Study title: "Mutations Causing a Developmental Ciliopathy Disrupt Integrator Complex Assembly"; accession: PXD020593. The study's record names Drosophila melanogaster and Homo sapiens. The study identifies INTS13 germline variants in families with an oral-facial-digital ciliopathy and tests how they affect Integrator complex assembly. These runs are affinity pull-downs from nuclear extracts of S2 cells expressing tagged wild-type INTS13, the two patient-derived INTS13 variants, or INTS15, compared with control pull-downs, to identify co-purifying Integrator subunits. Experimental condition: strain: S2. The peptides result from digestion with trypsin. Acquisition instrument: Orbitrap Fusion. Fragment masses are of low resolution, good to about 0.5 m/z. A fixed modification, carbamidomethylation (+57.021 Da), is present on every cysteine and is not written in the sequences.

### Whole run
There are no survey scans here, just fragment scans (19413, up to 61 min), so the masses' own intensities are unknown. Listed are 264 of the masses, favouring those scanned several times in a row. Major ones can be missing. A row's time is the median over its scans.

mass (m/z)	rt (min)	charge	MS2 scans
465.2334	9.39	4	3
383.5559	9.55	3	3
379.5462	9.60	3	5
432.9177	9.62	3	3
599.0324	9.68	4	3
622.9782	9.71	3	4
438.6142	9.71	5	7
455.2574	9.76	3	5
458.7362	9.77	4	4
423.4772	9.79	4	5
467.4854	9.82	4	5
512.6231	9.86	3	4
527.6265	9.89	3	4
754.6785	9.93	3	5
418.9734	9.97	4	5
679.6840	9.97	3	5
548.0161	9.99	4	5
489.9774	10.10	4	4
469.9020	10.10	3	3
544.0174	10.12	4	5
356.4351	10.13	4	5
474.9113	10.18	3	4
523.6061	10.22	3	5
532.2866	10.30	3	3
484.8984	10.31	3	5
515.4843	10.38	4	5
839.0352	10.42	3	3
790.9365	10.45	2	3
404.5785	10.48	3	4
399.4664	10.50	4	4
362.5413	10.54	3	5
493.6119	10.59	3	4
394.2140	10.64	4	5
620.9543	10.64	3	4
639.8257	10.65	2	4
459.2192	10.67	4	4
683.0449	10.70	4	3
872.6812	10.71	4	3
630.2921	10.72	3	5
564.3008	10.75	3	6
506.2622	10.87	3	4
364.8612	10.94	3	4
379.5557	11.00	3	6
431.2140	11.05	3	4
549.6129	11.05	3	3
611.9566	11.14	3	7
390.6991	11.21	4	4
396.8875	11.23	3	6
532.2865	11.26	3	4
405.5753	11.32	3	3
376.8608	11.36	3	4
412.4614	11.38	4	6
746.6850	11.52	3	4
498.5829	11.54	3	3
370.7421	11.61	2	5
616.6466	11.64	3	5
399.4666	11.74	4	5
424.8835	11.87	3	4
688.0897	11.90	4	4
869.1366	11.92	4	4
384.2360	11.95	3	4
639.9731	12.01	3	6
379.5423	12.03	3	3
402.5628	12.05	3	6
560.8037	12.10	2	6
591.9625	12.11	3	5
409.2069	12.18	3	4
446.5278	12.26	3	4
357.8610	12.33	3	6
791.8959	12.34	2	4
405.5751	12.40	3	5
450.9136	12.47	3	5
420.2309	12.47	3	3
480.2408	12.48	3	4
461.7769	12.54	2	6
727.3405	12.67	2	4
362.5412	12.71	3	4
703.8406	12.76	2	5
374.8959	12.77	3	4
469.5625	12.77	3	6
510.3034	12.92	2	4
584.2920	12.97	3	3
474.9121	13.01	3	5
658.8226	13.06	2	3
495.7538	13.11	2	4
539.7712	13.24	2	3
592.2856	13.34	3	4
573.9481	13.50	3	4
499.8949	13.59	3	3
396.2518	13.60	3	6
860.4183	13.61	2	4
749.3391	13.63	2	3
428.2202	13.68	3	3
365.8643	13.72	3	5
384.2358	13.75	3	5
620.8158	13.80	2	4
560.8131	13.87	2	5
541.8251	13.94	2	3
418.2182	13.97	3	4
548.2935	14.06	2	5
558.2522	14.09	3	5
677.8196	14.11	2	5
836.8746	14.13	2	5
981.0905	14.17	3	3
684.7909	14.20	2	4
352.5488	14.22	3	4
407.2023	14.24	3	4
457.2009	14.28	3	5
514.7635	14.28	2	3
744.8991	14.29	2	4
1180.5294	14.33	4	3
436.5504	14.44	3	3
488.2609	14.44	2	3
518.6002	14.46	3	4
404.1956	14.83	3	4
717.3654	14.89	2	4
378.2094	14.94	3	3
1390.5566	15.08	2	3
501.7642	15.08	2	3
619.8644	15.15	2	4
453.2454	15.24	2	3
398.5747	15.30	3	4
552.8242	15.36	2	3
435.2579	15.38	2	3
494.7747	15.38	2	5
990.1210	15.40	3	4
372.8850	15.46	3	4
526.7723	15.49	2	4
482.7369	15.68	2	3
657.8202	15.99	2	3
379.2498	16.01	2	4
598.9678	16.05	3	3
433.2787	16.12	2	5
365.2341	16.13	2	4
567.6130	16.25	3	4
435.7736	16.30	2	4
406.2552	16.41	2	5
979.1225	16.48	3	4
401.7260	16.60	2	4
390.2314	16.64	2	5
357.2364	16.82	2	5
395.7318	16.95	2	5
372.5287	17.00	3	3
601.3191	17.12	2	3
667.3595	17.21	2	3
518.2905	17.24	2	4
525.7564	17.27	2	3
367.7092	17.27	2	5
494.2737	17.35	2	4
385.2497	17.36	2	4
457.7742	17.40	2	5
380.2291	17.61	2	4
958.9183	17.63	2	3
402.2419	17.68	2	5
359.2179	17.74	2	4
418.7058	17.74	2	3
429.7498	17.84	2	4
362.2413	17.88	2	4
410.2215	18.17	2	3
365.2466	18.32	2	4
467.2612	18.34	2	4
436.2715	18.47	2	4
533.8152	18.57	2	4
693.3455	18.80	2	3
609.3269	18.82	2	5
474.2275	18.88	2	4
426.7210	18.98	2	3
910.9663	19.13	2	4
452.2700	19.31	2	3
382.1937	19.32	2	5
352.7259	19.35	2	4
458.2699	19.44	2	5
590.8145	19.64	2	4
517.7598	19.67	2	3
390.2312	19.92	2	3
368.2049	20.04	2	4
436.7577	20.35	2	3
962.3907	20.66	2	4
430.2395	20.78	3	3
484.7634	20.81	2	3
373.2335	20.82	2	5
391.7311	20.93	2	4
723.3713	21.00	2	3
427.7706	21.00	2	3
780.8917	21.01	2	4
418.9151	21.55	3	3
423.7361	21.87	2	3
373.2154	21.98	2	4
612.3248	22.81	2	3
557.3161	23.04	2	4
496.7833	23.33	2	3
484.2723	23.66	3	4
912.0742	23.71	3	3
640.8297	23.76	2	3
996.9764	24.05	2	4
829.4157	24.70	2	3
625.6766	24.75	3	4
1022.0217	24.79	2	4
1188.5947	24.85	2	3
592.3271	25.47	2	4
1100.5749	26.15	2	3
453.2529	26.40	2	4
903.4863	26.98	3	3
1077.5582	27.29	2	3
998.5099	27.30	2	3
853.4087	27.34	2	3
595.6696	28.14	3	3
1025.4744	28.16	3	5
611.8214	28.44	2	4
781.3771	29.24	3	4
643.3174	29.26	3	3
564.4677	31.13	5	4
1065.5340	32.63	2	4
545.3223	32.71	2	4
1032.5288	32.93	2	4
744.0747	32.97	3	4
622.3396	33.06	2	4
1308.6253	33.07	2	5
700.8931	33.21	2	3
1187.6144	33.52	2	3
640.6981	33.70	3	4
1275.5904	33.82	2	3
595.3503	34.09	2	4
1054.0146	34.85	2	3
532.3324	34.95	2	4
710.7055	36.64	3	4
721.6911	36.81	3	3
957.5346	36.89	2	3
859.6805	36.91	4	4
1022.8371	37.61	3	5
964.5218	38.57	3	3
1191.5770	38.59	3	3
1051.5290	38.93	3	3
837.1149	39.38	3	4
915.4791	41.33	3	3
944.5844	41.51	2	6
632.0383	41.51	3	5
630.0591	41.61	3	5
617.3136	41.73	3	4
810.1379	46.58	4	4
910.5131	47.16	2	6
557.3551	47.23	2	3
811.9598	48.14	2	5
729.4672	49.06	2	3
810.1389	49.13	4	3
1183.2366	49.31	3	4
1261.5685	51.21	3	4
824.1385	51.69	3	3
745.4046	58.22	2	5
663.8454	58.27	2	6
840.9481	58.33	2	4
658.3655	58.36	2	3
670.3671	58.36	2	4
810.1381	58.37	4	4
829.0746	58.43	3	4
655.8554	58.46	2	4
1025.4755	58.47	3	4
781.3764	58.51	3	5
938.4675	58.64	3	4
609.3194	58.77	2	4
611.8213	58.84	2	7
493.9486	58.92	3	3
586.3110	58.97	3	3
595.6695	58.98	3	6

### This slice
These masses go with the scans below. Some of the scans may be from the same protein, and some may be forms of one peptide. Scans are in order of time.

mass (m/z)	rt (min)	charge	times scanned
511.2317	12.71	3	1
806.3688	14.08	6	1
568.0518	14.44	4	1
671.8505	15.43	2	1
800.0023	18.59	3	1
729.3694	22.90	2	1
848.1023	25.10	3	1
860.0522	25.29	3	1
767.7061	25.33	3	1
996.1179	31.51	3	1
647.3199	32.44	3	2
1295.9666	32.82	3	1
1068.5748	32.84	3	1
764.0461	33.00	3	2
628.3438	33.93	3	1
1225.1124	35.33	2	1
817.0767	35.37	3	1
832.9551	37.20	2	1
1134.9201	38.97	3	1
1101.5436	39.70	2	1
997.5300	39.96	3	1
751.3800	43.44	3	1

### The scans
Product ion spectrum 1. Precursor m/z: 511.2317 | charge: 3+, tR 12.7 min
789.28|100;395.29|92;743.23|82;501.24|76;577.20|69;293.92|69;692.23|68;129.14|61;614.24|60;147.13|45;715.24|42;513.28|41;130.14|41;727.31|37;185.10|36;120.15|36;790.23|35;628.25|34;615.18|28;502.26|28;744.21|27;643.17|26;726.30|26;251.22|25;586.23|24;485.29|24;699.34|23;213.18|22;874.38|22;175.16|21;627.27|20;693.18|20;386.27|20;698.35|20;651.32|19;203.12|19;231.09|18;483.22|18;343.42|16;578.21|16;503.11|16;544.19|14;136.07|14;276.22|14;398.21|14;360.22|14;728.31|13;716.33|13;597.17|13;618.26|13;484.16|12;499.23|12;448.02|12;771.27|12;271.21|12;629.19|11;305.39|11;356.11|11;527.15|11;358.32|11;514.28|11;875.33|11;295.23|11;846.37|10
Candidates:
1. DDNRLEPDGCNVK | 99%
Source protein: Large ribosomal subunit protein uL16 (RpL10, O61231)
Labelled peaks:
mz,ion
147.13,y(1)
231.09,b(2)
251.22,b(4)++
360.22,y(3)
395.29,y(7)++
501.24,b(4)
502.26,b(4) iso1
577.20,y(5)
578.21,y(5) iso1
597.17,b(5)-NH3
614.24,b(5)
615.18,b(5) iso1
651.32,y(11)++
692.23,y(6)
743.23,b(6)
744.21,b(6) iso1
789.28,y(7)
790.23,y(7) iso1

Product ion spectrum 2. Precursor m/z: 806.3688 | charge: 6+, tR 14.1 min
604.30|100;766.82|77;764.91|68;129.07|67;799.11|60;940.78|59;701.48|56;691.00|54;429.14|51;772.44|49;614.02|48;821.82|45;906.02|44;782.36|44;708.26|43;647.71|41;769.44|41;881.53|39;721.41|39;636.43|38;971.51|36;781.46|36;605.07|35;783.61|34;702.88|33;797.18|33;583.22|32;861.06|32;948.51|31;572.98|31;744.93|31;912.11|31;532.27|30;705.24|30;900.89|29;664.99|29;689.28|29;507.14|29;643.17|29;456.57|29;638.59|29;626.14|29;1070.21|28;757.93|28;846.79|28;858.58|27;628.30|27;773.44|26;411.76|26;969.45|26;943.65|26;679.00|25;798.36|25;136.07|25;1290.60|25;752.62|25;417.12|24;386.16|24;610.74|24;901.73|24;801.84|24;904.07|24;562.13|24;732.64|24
Candidates: not identified

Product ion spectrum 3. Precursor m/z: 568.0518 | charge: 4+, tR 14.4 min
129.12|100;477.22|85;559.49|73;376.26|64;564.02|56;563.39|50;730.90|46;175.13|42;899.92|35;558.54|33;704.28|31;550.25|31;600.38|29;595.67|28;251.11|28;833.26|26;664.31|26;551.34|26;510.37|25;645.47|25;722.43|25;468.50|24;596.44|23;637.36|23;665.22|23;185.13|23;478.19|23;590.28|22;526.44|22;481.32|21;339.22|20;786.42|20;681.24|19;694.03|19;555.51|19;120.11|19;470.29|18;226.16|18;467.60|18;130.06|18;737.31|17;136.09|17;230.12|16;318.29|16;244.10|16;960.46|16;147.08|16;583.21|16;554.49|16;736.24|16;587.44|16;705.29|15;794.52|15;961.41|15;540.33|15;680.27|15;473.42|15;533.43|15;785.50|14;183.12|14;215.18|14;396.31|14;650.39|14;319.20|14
Candidates:
1. QTLKPLQGNVNDKENLTGSGR | 99%
Source protein: Geminin (geminin, Q7JX41)
Labelled peaks:
mz,ion
175.13,y(1)
230.12,b(2)
376.26,y(4)
477.22,y(5)
478.19,y(5) iso1
540.33,b(10)++ or a(5)
550.25,b(5)-H2O
590.28,y(6)
595.67,y(11)++
645.47,y(12)++
664.31,b(6)-NH3
704.28,y(7)
705.29,y(7) iso1
730.90,y(14)++
833.26,y(8)
899.92,y(17)++

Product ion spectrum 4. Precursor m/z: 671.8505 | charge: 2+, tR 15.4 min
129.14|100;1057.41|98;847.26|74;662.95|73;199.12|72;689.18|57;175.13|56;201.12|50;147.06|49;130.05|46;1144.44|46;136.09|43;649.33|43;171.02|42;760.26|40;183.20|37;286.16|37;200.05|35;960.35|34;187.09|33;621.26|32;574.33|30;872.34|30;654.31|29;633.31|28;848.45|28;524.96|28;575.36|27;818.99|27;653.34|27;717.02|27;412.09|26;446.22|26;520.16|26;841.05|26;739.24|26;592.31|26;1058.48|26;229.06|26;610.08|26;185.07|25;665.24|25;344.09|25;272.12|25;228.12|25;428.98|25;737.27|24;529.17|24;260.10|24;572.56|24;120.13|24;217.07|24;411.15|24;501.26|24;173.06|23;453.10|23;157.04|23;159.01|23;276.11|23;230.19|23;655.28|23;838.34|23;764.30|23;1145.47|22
Candidates:
1. TPSPLSAGTSPATR | 99%
Source protein: BTB-protein-VII, isoform F (BtbVII, Q9VZU5)
Labelled peaks:
mz,ion
157.04,y(1)-H2O
171.02,a(2)
175.13,y(1)
199.12,b(2)
276.11,y(2)
286.16,b(3)
529.17,y(11)++
621.26,y(13)++
654.31,b(7)
662.95,precursor-H2O++
689.18,y(7)
760.26,y(8)
847.26,y(9)
848.45,y(9) iso1
960.35,y(10)
1057.41,y(11)
1058.48,y(11) iso1
1144.44,y(12)
1145.47,y(12) iso1

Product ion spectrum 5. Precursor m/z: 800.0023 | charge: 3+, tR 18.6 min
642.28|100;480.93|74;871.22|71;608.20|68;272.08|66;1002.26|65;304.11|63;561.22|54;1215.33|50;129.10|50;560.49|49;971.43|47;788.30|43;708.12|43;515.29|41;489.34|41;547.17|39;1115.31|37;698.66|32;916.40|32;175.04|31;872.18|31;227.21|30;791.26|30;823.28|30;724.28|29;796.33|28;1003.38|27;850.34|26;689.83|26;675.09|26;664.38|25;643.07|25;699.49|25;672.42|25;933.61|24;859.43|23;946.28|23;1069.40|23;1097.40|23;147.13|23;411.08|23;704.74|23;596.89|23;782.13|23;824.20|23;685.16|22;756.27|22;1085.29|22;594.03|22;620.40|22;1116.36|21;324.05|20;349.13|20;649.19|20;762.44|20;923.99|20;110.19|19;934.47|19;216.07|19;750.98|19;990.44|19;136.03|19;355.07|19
Candidates:
1. LGDHETAVHCYIMYCEDER | 99%
Source protein: Cyclosome subunit 8 (cdc23-RA, B8A417)
Labelled peaks:
mz,ion
136.03,imm(Y)
175.04,y(1)
304.11,y(2)
480.93,b(9)++
561.22,b(10)++
642.28,b(11)++
689.83,b(12)-H2O++
698.66,b(12)++
708.12,y(5)
724.28,b(7)
762.44,y(18)+++
788.30,y(11)++
823.28,b(8)
871.22,y(6)
872.18,y(6) iso1
923.99,y(14)++
990.44,b(16)++
1002.26,y(7)
1003.38,y(7) iso1
1097.40,y(8)-H2O
1115.31,y(8)
1116.36,y(8) iso1

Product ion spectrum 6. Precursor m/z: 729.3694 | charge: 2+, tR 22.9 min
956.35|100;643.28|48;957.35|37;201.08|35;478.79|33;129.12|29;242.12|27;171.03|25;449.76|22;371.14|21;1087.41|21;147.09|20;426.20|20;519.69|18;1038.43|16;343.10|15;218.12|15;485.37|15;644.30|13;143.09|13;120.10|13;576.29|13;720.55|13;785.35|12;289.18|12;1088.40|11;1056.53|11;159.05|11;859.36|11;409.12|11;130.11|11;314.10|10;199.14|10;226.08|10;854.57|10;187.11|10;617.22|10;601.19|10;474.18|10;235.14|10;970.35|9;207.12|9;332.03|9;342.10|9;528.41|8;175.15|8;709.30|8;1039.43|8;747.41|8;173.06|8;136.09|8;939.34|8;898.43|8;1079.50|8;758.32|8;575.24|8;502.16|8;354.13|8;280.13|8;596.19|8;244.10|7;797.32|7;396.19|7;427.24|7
Candidates:
1. GLAEMPTDPANLTK | 99%
Source protein: BTB-protein-VII, isoform F (BtbVII, Q9VZU5)
Labelled peaks:
mz,ion
129.12,y(1)-H2O
143.09,a(2)
147.09,y(1)
171.03,b(2)
242.12,b(3)
343.10,a(4)
354.13,b(4)-NH3
371.14,b(4)
474.18,a(5)
478.79,y(9)++
502.16,b(5)
643.28,y(6)
644.30,y(6) iso1
720.55,precursor-H2O++
758.32,y(7)
797.32,b(8)-H2O
859.36,y(8)
939.34,y(9)-NH3
956.35,y(9)
957.35,y(9) iso1
1079.50,b(11)-H2O
1087.41,y(10)
1088.40,y(10) iso1

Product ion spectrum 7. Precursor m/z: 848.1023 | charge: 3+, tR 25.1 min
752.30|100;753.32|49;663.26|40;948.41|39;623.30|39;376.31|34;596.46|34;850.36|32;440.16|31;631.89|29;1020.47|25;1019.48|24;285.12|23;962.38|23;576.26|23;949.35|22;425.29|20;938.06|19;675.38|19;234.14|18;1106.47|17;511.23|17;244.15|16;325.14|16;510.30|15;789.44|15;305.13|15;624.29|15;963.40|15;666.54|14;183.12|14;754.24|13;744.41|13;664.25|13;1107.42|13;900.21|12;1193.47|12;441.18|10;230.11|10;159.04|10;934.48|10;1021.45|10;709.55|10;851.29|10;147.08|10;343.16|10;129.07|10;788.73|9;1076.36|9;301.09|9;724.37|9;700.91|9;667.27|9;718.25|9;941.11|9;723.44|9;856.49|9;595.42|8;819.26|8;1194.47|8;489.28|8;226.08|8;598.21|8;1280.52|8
Candidates:
1. RQPQIEPINDASSSAVWSSIAASK | 99%
Source protein: Negative elongation factor E (Nelf-E, P92204)
Labelled peaks:
mz,ion
129.07,a(1) or y(1)-H2O
147.08,y(1)
159.04,imm(W)
234.14,y(2)
285.12,b(2)
305.13,y(3)
376.31,y(4)
425.29,b(7)++ or y(8)++
489.28,y(5)
510.30,b(4) or y(10)++
576.26,y(6)
596.46,b(10)++
623.30,b(5)
624.29,b(5) iso1
631.89,b(11)++ or y(13)-H2O++
663.26,y(7)
664.25,y(7) iso1
675.38,b(12)++
724.37,a(6)
752.30,b(6)
753.32,b(6) iso1
934.48,a(8)
948.41,y(9)
949.35,y(9) iso1
962.38,b(8)
963.40,b(8) iso1
1019.48,y(10)
1106.47,y(11)
1107.42,y(11) iso1
1193.47,y(12) or y(23)++
1280.52,y(13)

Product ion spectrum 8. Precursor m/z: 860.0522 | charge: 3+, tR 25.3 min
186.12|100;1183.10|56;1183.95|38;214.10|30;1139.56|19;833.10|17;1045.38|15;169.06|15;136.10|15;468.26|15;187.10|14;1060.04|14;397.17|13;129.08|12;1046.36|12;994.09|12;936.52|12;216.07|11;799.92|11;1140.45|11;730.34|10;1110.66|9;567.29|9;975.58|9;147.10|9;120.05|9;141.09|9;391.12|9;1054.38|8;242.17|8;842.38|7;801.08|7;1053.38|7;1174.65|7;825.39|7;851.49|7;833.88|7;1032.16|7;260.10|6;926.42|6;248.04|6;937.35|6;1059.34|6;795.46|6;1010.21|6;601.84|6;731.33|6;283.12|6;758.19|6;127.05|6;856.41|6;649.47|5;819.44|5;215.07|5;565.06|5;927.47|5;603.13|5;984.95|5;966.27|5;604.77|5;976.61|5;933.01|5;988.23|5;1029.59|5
Candidates:
1. NVSCMDCLKDFYGEEYVAHIK | 99%
Source protein: CG12909 protein (CG12909, A0AP71)
Labelled peaks:
mz,ion
120.05,imm(F)
129.08,y(1)-H2O
136.10,imm(Y)
147.10,y(1)
186.12,a(2)
214.10,b(2)
242.17,y(2)-H2O
260.10,y(2)
283.12,b(3)-H2O
397.17,y(3)
468.26,y(4)
567.29,y(5)
604.77,y(10)++
730.34,y(6)
731.33,y(6) iso1
799.92,y(13)++
842.38,y(7)-NH3
856.41,y(14)++
936.52,y(15)++
984.95,y(16)-H2O++
994.09,y(16)++
1045.38,y(9)
1046.36,y(9) iso1
1059.34,y(17)++
1139.56,y(18)++
1183.10,y(19)++

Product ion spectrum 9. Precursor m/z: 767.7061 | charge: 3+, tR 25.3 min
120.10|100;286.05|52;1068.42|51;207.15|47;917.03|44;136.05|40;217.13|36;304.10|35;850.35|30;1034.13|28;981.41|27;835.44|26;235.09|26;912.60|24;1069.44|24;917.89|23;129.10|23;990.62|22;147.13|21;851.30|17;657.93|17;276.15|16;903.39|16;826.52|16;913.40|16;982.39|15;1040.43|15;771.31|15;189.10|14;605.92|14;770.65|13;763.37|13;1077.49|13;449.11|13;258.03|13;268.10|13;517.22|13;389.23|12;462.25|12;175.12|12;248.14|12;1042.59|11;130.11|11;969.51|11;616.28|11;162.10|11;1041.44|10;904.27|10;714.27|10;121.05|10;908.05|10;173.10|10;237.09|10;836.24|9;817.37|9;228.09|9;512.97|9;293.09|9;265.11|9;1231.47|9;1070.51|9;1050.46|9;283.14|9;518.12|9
Candidates:
1. FSSFYENTDGLHSSLVQIEK | 99%
Source protein: Glutaminyl-peptide cyclotransferase (QC, Q9VRQ9)
Labelled peaks:
mz,ion
120.10,imm(F)
129.10,y(1)-H2O
136.05,imm(Y)
147.13,y(1)
207.15,a(2)
217.13,b(2)-H2O
235.09,b(2)
276.15,y(2)
304.10,b(3)-H2O
389.23,y(3)
517.22,y(4)
605.92,y(11)++
616.28,y(5)
714.27,y(13)++
771.31,y(14)++
835.44,y(15)++
903.39,y(8)
904.27,y(8) iso1
917.03,y(16)++
990.62,y(17)++
1034.13,y(18)++
1040.43,y(9)
1041.44,y(9) iso1
1077.49,y(19)++

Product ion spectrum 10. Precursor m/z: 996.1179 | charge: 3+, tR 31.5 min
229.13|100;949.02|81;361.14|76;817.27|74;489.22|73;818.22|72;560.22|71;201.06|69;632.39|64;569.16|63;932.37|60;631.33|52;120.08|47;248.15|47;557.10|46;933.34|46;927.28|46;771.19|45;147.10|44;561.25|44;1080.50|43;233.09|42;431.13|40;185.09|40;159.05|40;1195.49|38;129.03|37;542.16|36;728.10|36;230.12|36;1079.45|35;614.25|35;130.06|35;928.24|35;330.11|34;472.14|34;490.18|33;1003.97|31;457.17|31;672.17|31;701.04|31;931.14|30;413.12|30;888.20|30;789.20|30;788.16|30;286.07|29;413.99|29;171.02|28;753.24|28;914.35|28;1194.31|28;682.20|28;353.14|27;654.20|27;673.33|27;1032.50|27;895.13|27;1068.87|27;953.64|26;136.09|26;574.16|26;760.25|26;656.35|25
Candidates:
1. VETTEDAAAEETSNGVTSDFDWAAQLTK | 99%
Source protein: CG12909 protein (CG12909, A0AP71)
Labelled peaks:
mz,ion
120.08,imm(F)
129.03,y(1)-H2O
147.10,y(1)
159.05,imm(W)
201.06,a(2)
229.13,b(2)
248.15,y(2)
330.11,b(3)
361.14,y(3)
413.12,b(4)-H2O
431.13,b(4)
489.22,y(4)
560.22,y(5) or b(5)
631.33,y(6)
753.24,b(15)++
817.27,b(8)
914.35,y(8)-H2O
932.37,y(8)
933.34,y(8) iso1
1079.45,y(9)
1194.31,y(10)

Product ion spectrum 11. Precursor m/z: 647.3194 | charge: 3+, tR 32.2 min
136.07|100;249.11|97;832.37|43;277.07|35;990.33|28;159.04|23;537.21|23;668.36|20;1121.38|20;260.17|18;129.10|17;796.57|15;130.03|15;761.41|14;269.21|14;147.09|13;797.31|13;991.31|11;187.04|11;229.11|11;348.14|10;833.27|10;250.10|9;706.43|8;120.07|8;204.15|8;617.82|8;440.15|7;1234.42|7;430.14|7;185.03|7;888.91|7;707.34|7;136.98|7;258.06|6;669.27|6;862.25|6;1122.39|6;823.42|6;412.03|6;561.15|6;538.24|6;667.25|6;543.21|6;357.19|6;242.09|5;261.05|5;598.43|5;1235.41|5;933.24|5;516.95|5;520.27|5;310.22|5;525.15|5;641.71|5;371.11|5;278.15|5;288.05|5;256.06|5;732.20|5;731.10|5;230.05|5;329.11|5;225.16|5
Candidates:
1. YLAAWTLMGHEFMELK | 99%
Source protein: Cyclosome subunit 8 (cdc23-RA, B8A417)
Labelled peaks:
mz,ion
120.07,imm(F)
129.10,y(1)-H2O
136.07,imm(Y)
147.09,y(1)
159.04,imm(W)
242.09,y(2)-H2O
249.11,a(2)
260.17,y(2)
277.07,b(2)
348.14,b(3)
371.11,y(3)-H2O
520.27,y(4)
561.15,y(9)++
617.82,y(10)++
667.25,y(5)
668.36,y(11)++
706.43,b(6)
761.41,y(12)++
797.31,y(13)++
832.37,y(14)++
990.33,y(8)
991.31,y(8) iso1
1121.38,y(9)
1122.39,y(9) iso1
1234.42,y(10)
1235.41,y(10) iso1

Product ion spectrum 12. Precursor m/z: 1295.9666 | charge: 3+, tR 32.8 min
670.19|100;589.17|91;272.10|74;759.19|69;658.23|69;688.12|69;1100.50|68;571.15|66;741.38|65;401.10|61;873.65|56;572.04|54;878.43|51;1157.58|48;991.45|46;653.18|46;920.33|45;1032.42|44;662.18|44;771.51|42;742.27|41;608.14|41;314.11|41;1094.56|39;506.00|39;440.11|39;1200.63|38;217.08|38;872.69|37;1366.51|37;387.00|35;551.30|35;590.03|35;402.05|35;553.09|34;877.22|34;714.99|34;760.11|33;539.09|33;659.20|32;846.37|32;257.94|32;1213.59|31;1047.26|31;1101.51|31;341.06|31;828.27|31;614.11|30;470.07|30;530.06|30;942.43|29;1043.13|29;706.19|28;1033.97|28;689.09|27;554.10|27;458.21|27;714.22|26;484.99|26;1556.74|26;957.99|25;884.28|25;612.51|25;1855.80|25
Candidates:
1. STSETTVASYQPFSSTQNDVAQETIISEIIKEEPR | 90%
Source protein: Negative elongation factor E (Nelf-E, P92204)
Labelled peaks:
mz,ion
272.10,y(2)
401.10,y(3)
506.00,b(5)
530.06,y(4)
589.17,b(6)-H2O
590.03,b(6)-H2O iso1
658.23,y(5)
659.20,y(5) iso1
706.19,b(7)
714.22,y(12)++
884.28,y(7)
1033.97,y(18)-NH3++ or y(18)-H2O++
1100.50,y(9)
1157.58,y(20)++
1200.63,y(21)++
1213.59,y(10)
1366.51,y(24)++
1556.74,y(13)

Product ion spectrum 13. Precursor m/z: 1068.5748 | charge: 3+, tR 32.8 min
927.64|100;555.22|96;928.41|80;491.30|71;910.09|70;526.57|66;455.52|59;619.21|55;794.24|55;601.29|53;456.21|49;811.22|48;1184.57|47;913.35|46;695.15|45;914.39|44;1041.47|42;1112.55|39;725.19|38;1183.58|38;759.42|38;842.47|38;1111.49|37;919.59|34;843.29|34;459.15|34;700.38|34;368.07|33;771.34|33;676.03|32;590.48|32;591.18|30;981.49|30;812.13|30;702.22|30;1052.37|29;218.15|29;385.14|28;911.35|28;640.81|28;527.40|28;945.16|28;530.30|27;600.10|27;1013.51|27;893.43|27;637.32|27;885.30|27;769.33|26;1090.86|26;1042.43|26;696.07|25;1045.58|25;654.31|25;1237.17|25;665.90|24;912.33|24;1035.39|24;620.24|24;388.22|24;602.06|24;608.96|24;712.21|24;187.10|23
Candidates:
1. QQQQQAVVAAGAGLPLSTNSAAAQAAAVAAAAVAK | 99%
Source protein: Transcription factor cwo (cwo, Q9VGZ5)
Labelled peaks:
mz,ion
218.15,y(2)
385.14,b(3)
388.22,y(4)
459.15,y(5)
530.30,y(6)
601.29,y(7)
700.38,y(8)
712.21,b(6)
771.34,y(9)
811.22,b(7)
812.13,b(7) iso1
842.47,y(10)
893.43,b(8)-NH3
913.35,y(11)
927.64,y(21)++
981.49,b(9)
1035.39,b(10)-NH3
1041.47,y(12)
1042.43,y(12) iso1
1052.37,b(10)
1112.55,y(13)
1183.58,y(14)

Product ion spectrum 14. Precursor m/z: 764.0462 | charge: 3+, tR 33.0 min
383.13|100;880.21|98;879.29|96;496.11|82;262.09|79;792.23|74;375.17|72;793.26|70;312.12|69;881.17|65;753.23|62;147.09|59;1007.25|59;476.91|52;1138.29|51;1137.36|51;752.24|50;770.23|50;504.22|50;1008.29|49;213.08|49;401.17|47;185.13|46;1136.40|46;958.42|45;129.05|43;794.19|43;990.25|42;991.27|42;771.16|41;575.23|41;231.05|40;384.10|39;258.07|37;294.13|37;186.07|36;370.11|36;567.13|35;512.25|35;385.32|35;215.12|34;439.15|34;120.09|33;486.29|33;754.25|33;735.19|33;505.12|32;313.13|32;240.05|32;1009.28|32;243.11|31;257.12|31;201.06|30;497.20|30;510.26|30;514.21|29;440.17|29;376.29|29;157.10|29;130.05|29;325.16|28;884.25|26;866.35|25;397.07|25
Candidates:
1. ETVALANAISALEQSGCAEIDK | 99%
Source protein: Exosome complex component RRP40 (Rrp40, Q8IPX7)
Labelled peaks:
mz,ion
129.05,y(1)-H2O
147.09,y(1)
201.06,b(4)++
231.05,b(2)
262.09,y(2)
312.12,b(3)-H2O
375.17,y(3)
383.13,b(4)-H2O
397.07,y(7)++
401.17,b(4)
504.22,y(4)
514.21,b(5)
575.23,y(5)
735.19,y(6)
792.23,y(7)
866.35,b(9)-NH3
879.29,y(8)
958.42,b(19)++
1007.25,y(9)
1136.40,y(10)

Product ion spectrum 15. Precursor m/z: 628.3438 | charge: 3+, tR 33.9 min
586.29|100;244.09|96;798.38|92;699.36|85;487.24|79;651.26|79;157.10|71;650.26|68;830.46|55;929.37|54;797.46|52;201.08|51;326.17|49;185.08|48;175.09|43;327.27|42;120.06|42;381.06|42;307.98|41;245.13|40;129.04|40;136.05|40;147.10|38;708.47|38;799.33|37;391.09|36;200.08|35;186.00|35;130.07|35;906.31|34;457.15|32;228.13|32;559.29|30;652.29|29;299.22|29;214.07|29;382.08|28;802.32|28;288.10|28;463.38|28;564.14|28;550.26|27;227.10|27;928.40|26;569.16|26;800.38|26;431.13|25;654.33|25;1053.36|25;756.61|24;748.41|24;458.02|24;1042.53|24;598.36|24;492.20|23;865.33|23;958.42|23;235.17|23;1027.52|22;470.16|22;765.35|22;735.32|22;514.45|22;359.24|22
Candidates:
1. ALNLNQAAEQMLVQAIR | 99%
Source protein: Cyclosome subunit 8 (cdc23-RA, B8A417)
Labelled peaks:
mz,ion
157.10,a(2) or y(1)-H2O
175.09,y(1)
185.08,b(2)
244.09,y(4)++
288.10,y(2)
299.22,b(3)
359.24,y(3)
463.38,b(9)++
470.16,y(4)-NH3
487.24,y(4)
586.29,y(5)
654.33,b(6)
699.36,y(6)
798.38,b(15)++
830.46,y(7)
906.31,y(16)++
958.42,y(8)
1053.36,b(10)

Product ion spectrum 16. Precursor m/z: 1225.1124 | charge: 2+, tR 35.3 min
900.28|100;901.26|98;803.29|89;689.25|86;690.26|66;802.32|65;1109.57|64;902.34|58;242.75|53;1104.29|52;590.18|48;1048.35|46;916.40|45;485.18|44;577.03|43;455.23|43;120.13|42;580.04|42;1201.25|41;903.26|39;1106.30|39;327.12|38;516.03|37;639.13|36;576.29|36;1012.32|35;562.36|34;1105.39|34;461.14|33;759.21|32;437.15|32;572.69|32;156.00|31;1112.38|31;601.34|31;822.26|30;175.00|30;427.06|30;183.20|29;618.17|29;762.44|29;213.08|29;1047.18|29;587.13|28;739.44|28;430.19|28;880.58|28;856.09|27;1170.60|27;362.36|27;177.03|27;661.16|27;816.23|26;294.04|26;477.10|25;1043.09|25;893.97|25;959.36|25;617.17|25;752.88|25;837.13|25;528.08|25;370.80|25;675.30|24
Candidates:
1. VILEYALITEAEGFPSEAATTSH | 99%
Source protein: Protein yippee (Ype, Q9XZF0)
Labelled peaks:
mz,ion
120.13,imm(F)
156.00,y(1)
213.08,b(2)
242.75,y(2)
427.06,y(4)-H2O or a(4)
437.15,b(4)-H2O
455.23,b(4)
516.03,y(5)
587.13,y(6)
617.17,y(12)++
618.17,b(5)
661.16,a(6)
689.25,b(6)
802.32,b(7)
803.29,y(8)
900.28,y(9)
916.40,y(18)++
1047.18,y(10)
1104.29,y(11)
1105.39,y(11) iso1

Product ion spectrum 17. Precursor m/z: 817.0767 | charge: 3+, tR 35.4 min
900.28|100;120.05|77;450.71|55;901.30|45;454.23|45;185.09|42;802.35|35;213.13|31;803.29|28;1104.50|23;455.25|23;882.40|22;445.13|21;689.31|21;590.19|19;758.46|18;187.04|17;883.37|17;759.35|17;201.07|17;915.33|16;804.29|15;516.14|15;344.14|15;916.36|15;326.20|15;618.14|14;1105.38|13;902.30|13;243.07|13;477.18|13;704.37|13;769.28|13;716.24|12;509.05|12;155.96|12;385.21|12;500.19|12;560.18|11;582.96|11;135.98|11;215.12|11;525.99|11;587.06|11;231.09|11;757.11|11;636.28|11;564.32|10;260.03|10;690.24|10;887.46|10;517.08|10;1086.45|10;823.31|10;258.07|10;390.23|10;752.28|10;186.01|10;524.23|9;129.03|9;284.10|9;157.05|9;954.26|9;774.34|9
Same neutral mass as scan 16, in a different charge state and at about the same time. The peaks in common include scan 16's b(2), b(6), b(7), y(1), y(2), y(5), y(8) and y(9).
Candidates:
1. VILEYALITEAEGFPSEAATTSH | 99%
Source protein: Protein yippee (Ype, Q9XZF0)
Labelled peaks:
mz,ion
120.05,imm(F)
135.98,imm(Y)
155.96,y(1)
185.09,a(2)
213.13,b(2)
243.07,y(2)
326.20,b(3)
344.14,y(3)
445.13,y(4)
450.71,y(9)++
516.14,y(5)
524.23,y(10)++
689.31,b(6)
690.24,b(6) iso1
716.24,y(7)
802.35,b(7)
803.29,y(8)
804.29,y(8) iso1
887.46,a(8)
900.28,y(9)
901.30,y(9) iso1
1086.45,y(11)-H2O
1104.50,y(11) or b(21)++

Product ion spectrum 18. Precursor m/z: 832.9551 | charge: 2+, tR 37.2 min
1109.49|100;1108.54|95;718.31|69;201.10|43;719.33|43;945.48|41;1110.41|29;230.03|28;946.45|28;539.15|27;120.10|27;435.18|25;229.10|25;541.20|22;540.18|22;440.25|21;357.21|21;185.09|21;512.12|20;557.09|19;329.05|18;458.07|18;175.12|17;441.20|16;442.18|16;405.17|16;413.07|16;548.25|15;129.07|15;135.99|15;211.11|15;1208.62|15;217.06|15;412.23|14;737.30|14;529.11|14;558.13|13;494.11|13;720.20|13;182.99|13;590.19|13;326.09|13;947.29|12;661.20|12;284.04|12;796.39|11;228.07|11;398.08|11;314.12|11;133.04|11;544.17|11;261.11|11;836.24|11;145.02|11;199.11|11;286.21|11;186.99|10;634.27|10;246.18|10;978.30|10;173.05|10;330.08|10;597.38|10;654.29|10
Candidates:
1. EVDNVYNLGLILFR | 99%
Source protein: Cullin 3, isoform F (Cul3, Q8IP45)
Labelled peaks:
mz,ion
120.10,imm(F)
135.99,imm(Y)
175.12,y(1)
201.10,a(2)
211.11,b(2)-H2O
229.10,b(2)
326.09,b(3)-H2O
435.18,y(3)
458.07,b(4)
529.11,a(5)
539.15,b(5)-H2O
548.25,y(4)
557.09,b(5)
661.20,y(5) or y(11)++
718.31,y(6)
720.20,b(6)
945.48,y(8)
946.45,y(8) iso1
1108.54,y(9)

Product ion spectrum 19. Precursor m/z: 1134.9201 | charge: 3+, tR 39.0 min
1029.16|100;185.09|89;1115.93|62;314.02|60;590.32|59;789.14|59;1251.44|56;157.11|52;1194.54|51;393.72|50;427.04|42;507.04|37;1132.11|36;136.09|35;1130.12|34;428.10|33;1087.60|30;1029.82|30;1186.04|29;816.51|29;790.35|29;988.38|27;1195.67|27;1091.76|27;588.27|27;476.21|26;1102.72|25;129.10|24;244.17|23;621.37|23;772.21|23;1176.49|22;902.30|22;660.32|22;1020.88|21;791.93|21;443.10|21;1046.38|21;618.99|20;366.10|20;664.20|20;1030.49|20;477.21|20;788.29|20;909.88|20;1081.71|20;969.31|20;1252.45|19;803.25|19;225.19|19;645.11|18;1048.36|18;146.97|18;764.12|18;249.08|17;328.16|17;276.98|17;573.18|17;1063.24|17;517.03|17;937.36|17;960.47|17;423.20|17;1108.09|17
Candidates:
1. AIELYQALLESDPYRLDNVDTYSNLLFVK | 99%
Source protein: Cyclosome subunit 8 (cdc23-RA, B8A417)
Labelled peaks:
mz,ion
129.10,y(1)-H2O
136.09,imm(Y)
146.97,y(1)
157.11,a(2)
185.09,b(2)
314.02,b(3)
427.04,b(4)
590.32,b(5)
772.21,b(7)-NH3
789.14,b(7)
902.30,b(8)
1029.16,y(17)++
1102.72,b(19)++
1130.12,y(19)++
1194.54,y(20)++
1251.44,y(21)++

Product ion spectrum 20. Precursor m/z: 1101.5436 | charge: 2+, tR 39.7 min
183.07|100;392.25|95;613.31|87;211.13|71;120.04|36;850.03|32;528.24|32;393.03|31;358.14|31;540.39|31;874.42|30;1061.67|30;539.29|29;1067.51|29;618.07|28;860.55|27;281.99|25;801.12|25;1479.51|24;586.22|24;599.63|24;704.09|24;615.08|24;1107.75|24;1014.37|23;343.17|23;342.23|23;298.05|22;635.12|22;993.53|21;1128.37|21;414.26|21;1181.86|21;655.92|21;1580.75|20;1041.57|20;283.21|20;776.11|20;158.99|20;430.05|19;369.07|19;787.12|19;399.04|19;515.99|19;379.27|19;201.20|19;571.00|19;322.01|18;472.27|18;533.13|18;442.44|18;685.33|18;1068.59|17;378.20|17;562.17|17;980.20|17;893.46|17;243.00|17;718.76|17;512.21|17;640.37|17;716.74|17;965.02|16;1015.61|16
Candidates:
1. DLIGGLHAWTNSVDPSFPIY | 30%
2. ASGAEKCAVVTLCYPTYRR | 25%
3. none of these | 45%
Source protein: Adenylyltransferase and sulfurtransferase MOCS3 (Mocs3, Q9VLJ8), if the peptide is right
Labelled peaks, assuming the first:
mz,ion
120.04,imm(F)
158.99,imm(W)
201.20,a(2)
211.13,b(2)-H2O
342.23,b(3)
392.25,y(3)
399.04,b(4)
539.29,y(4)
874.42,y(15)++

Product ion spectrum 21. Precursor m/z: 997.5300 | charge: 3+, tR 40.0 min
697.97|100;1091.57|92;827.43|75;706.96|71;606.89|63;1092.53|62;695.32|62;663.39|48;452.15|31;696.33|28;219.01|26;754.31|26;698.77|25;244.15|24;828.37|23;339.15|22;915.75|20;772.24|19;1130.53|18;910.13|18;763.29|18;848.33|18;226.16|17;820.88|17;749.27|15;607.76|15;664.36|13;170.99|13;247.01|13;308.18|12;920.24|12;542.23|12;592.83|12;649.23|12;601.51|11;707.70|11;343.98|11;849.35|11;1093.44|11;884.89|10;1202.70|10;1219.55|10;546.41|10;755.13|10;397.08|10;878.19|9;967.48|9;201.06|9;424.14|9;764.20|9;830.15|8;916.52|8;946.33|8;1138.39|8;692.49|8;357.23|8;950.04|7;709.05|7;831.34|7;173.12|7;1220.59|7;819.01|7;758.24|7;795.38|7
Candidates:
1. DMPPLFNFTEHELSIQPSLVPQLLPK | 90%
Source protein: FI18761p1 (sgg-RD, H5V852)
Labelled peaks:
mz,ion
219.01,a(2)
226.16,y(2)-H2O
244.15,y(2)
247.01,b(2)
339.15,y(3)-H2O
343.98,b(3)
357.23,y(3)
452.15,y(4)-H2O
546.41,y(10)++
695.32,y(6)
696.33,y(6) iso1
820.88,b(14)-H2O++
830.15,b(14)++
915.75,y(24)+++
1091.57,y(10)
1092.53,y(10) iso1
1202.70,y(11)-NH3
1219.55,y(11) or y(21)++

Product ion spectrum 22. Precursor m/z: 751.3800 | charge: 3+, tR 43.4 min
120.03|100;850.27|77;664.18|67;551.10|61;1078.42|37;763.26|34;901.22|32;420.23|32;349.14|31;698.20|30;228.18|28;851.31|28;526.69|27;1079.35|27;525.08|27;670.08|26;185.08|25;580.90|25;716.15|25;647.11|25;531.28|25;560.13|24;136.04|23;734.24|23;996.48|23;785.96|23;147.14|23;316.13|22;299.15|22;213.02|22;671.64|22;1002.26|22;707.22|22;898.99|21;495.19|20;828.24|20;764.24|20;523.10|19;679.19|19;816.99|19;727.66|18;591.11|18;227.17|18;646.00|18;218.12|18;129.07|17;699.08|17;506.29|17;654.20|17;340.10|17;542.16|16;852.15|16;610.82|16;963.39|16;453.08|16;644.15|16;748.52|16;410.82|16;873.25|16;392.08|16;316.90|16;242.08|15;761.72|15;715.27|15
Candidates:
1. ATDENIALAFQDLSVLMAMAK | 99%
Source protein: Vacuolar protein-sorting-associated protein 36 (Vps36, Q9VU87)
Labelled peaks:
mz,ion
120.03,imm(F)
218.12,y(2)
349.14,y(3)
420.23,y(4)
551.10,y(5)
644.15,b(6)
664.18,y(6)
698.20,b(7)-NH3
699.08,b(7)-NH3 iso1
715.27,b(7)
763.26,y(7)
764.24,y(7) iso1
828.24,b(8)
850.27,y(8)
963.39,y(9)
1078.42,y(10)
1079.35,y(10) iso1

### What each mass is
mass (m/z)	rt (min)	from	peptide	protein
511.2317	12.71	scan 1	DDNRLEPDGCNVK	RpL10
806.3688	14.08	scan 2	no label	-
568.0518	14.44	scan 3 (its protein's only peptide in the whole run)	QTLKPLQGNVNDKENLTGSGR	geminin (rests on one peptide)
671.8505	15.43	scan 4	TPSPLSAGTSPATR	BtbVII
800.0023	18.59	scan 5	LGDHETAVHCYIMYCEDER	cdc23-RA
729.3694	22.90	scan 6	GLAEMPTDPANLTK	BtbVII
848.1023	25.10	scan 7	RQPQIEPINDASSSAVWSSIAASK	Nelf-E
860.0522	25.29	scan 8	NVSCMDCLKDFYGEEYVAHIK	CG12909 protein (A0AP71)
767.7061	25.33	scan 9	FSSFYENTDGLHSSLVQIEK	QC
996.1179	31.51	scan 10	VETTEDAAAEETSNGVTSDFDWAAQLTK	CG12909 protein (A0AP71)
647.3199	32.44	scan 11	YLAAWTLMGHEFMELK	cdc23-RA
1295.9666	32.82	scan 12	STSETTVASYQPFSSTQNDVAQETIISEIIKEEPR	Nelf-E
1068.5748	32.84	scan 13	QQQQQAVVAAGAGLPLSTNSAAAQAAAVAAAAVAK	cwo
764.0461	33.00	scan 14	ETVALANAISALEQSGCAEIDK	Rrp40
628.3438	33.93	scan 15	ALNLNQAAEQMLVQAIR	cdc23-RA
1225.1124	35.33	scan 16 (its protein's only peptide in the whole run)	VILEYALITEAEGFPSEAATTSH	Ype (rests on one peptide)
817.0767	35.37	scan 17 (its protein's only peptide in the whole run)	VILEYALITEAEGFPSEAATTSH	Ype (rests on one peptide)
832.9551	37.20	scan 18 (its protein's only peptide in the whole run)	EVDNVYNLGLILFR	Cul3 (rests on one peptide)
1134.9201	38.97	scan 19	AIELYQALLESDPYRLDNVDTYSNLLFVK	cdc23-RA
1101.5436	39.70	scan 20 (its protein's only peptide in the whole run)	DLIGGLHAWTNSVDPSFPIY (only a guess)	Mocs3, if the peptide is right (rests on one peptide)
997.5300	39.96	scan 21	DMPPLFNFTEHELSIQPSLVPQLLPK	sgg-RD
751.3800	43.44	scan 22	ATDENIALAFQDLSVLMAMAK	Vps36

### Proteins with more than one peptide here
- Scans 4 and 6: 2 peptides of BTB-protein-VII, isoform F (BtbVII, Q9VZU5). These scans cover residues 113-126 and 243-256 of its 907 residues.
- Scans 5, 11, 15 and 19: 4 peptides of Cyclosome subunit 8 (cdc23-RA, B8A417). These scans cover residues 177-193, 278-306, 360-375 and 476-494 of its 687 residues.
- Scans 7 and 12: 2 peptides of Negative elongation factor E (Nelf-E, P92204). These scans cover residues 95-129 and 236-259 of its 280 residues.
- Scans 8 and 10: 2 peptides of CG12909 protein (CG12909, A0AP71). These scans cover residues 32-52 and 190-217 of its 281 residues.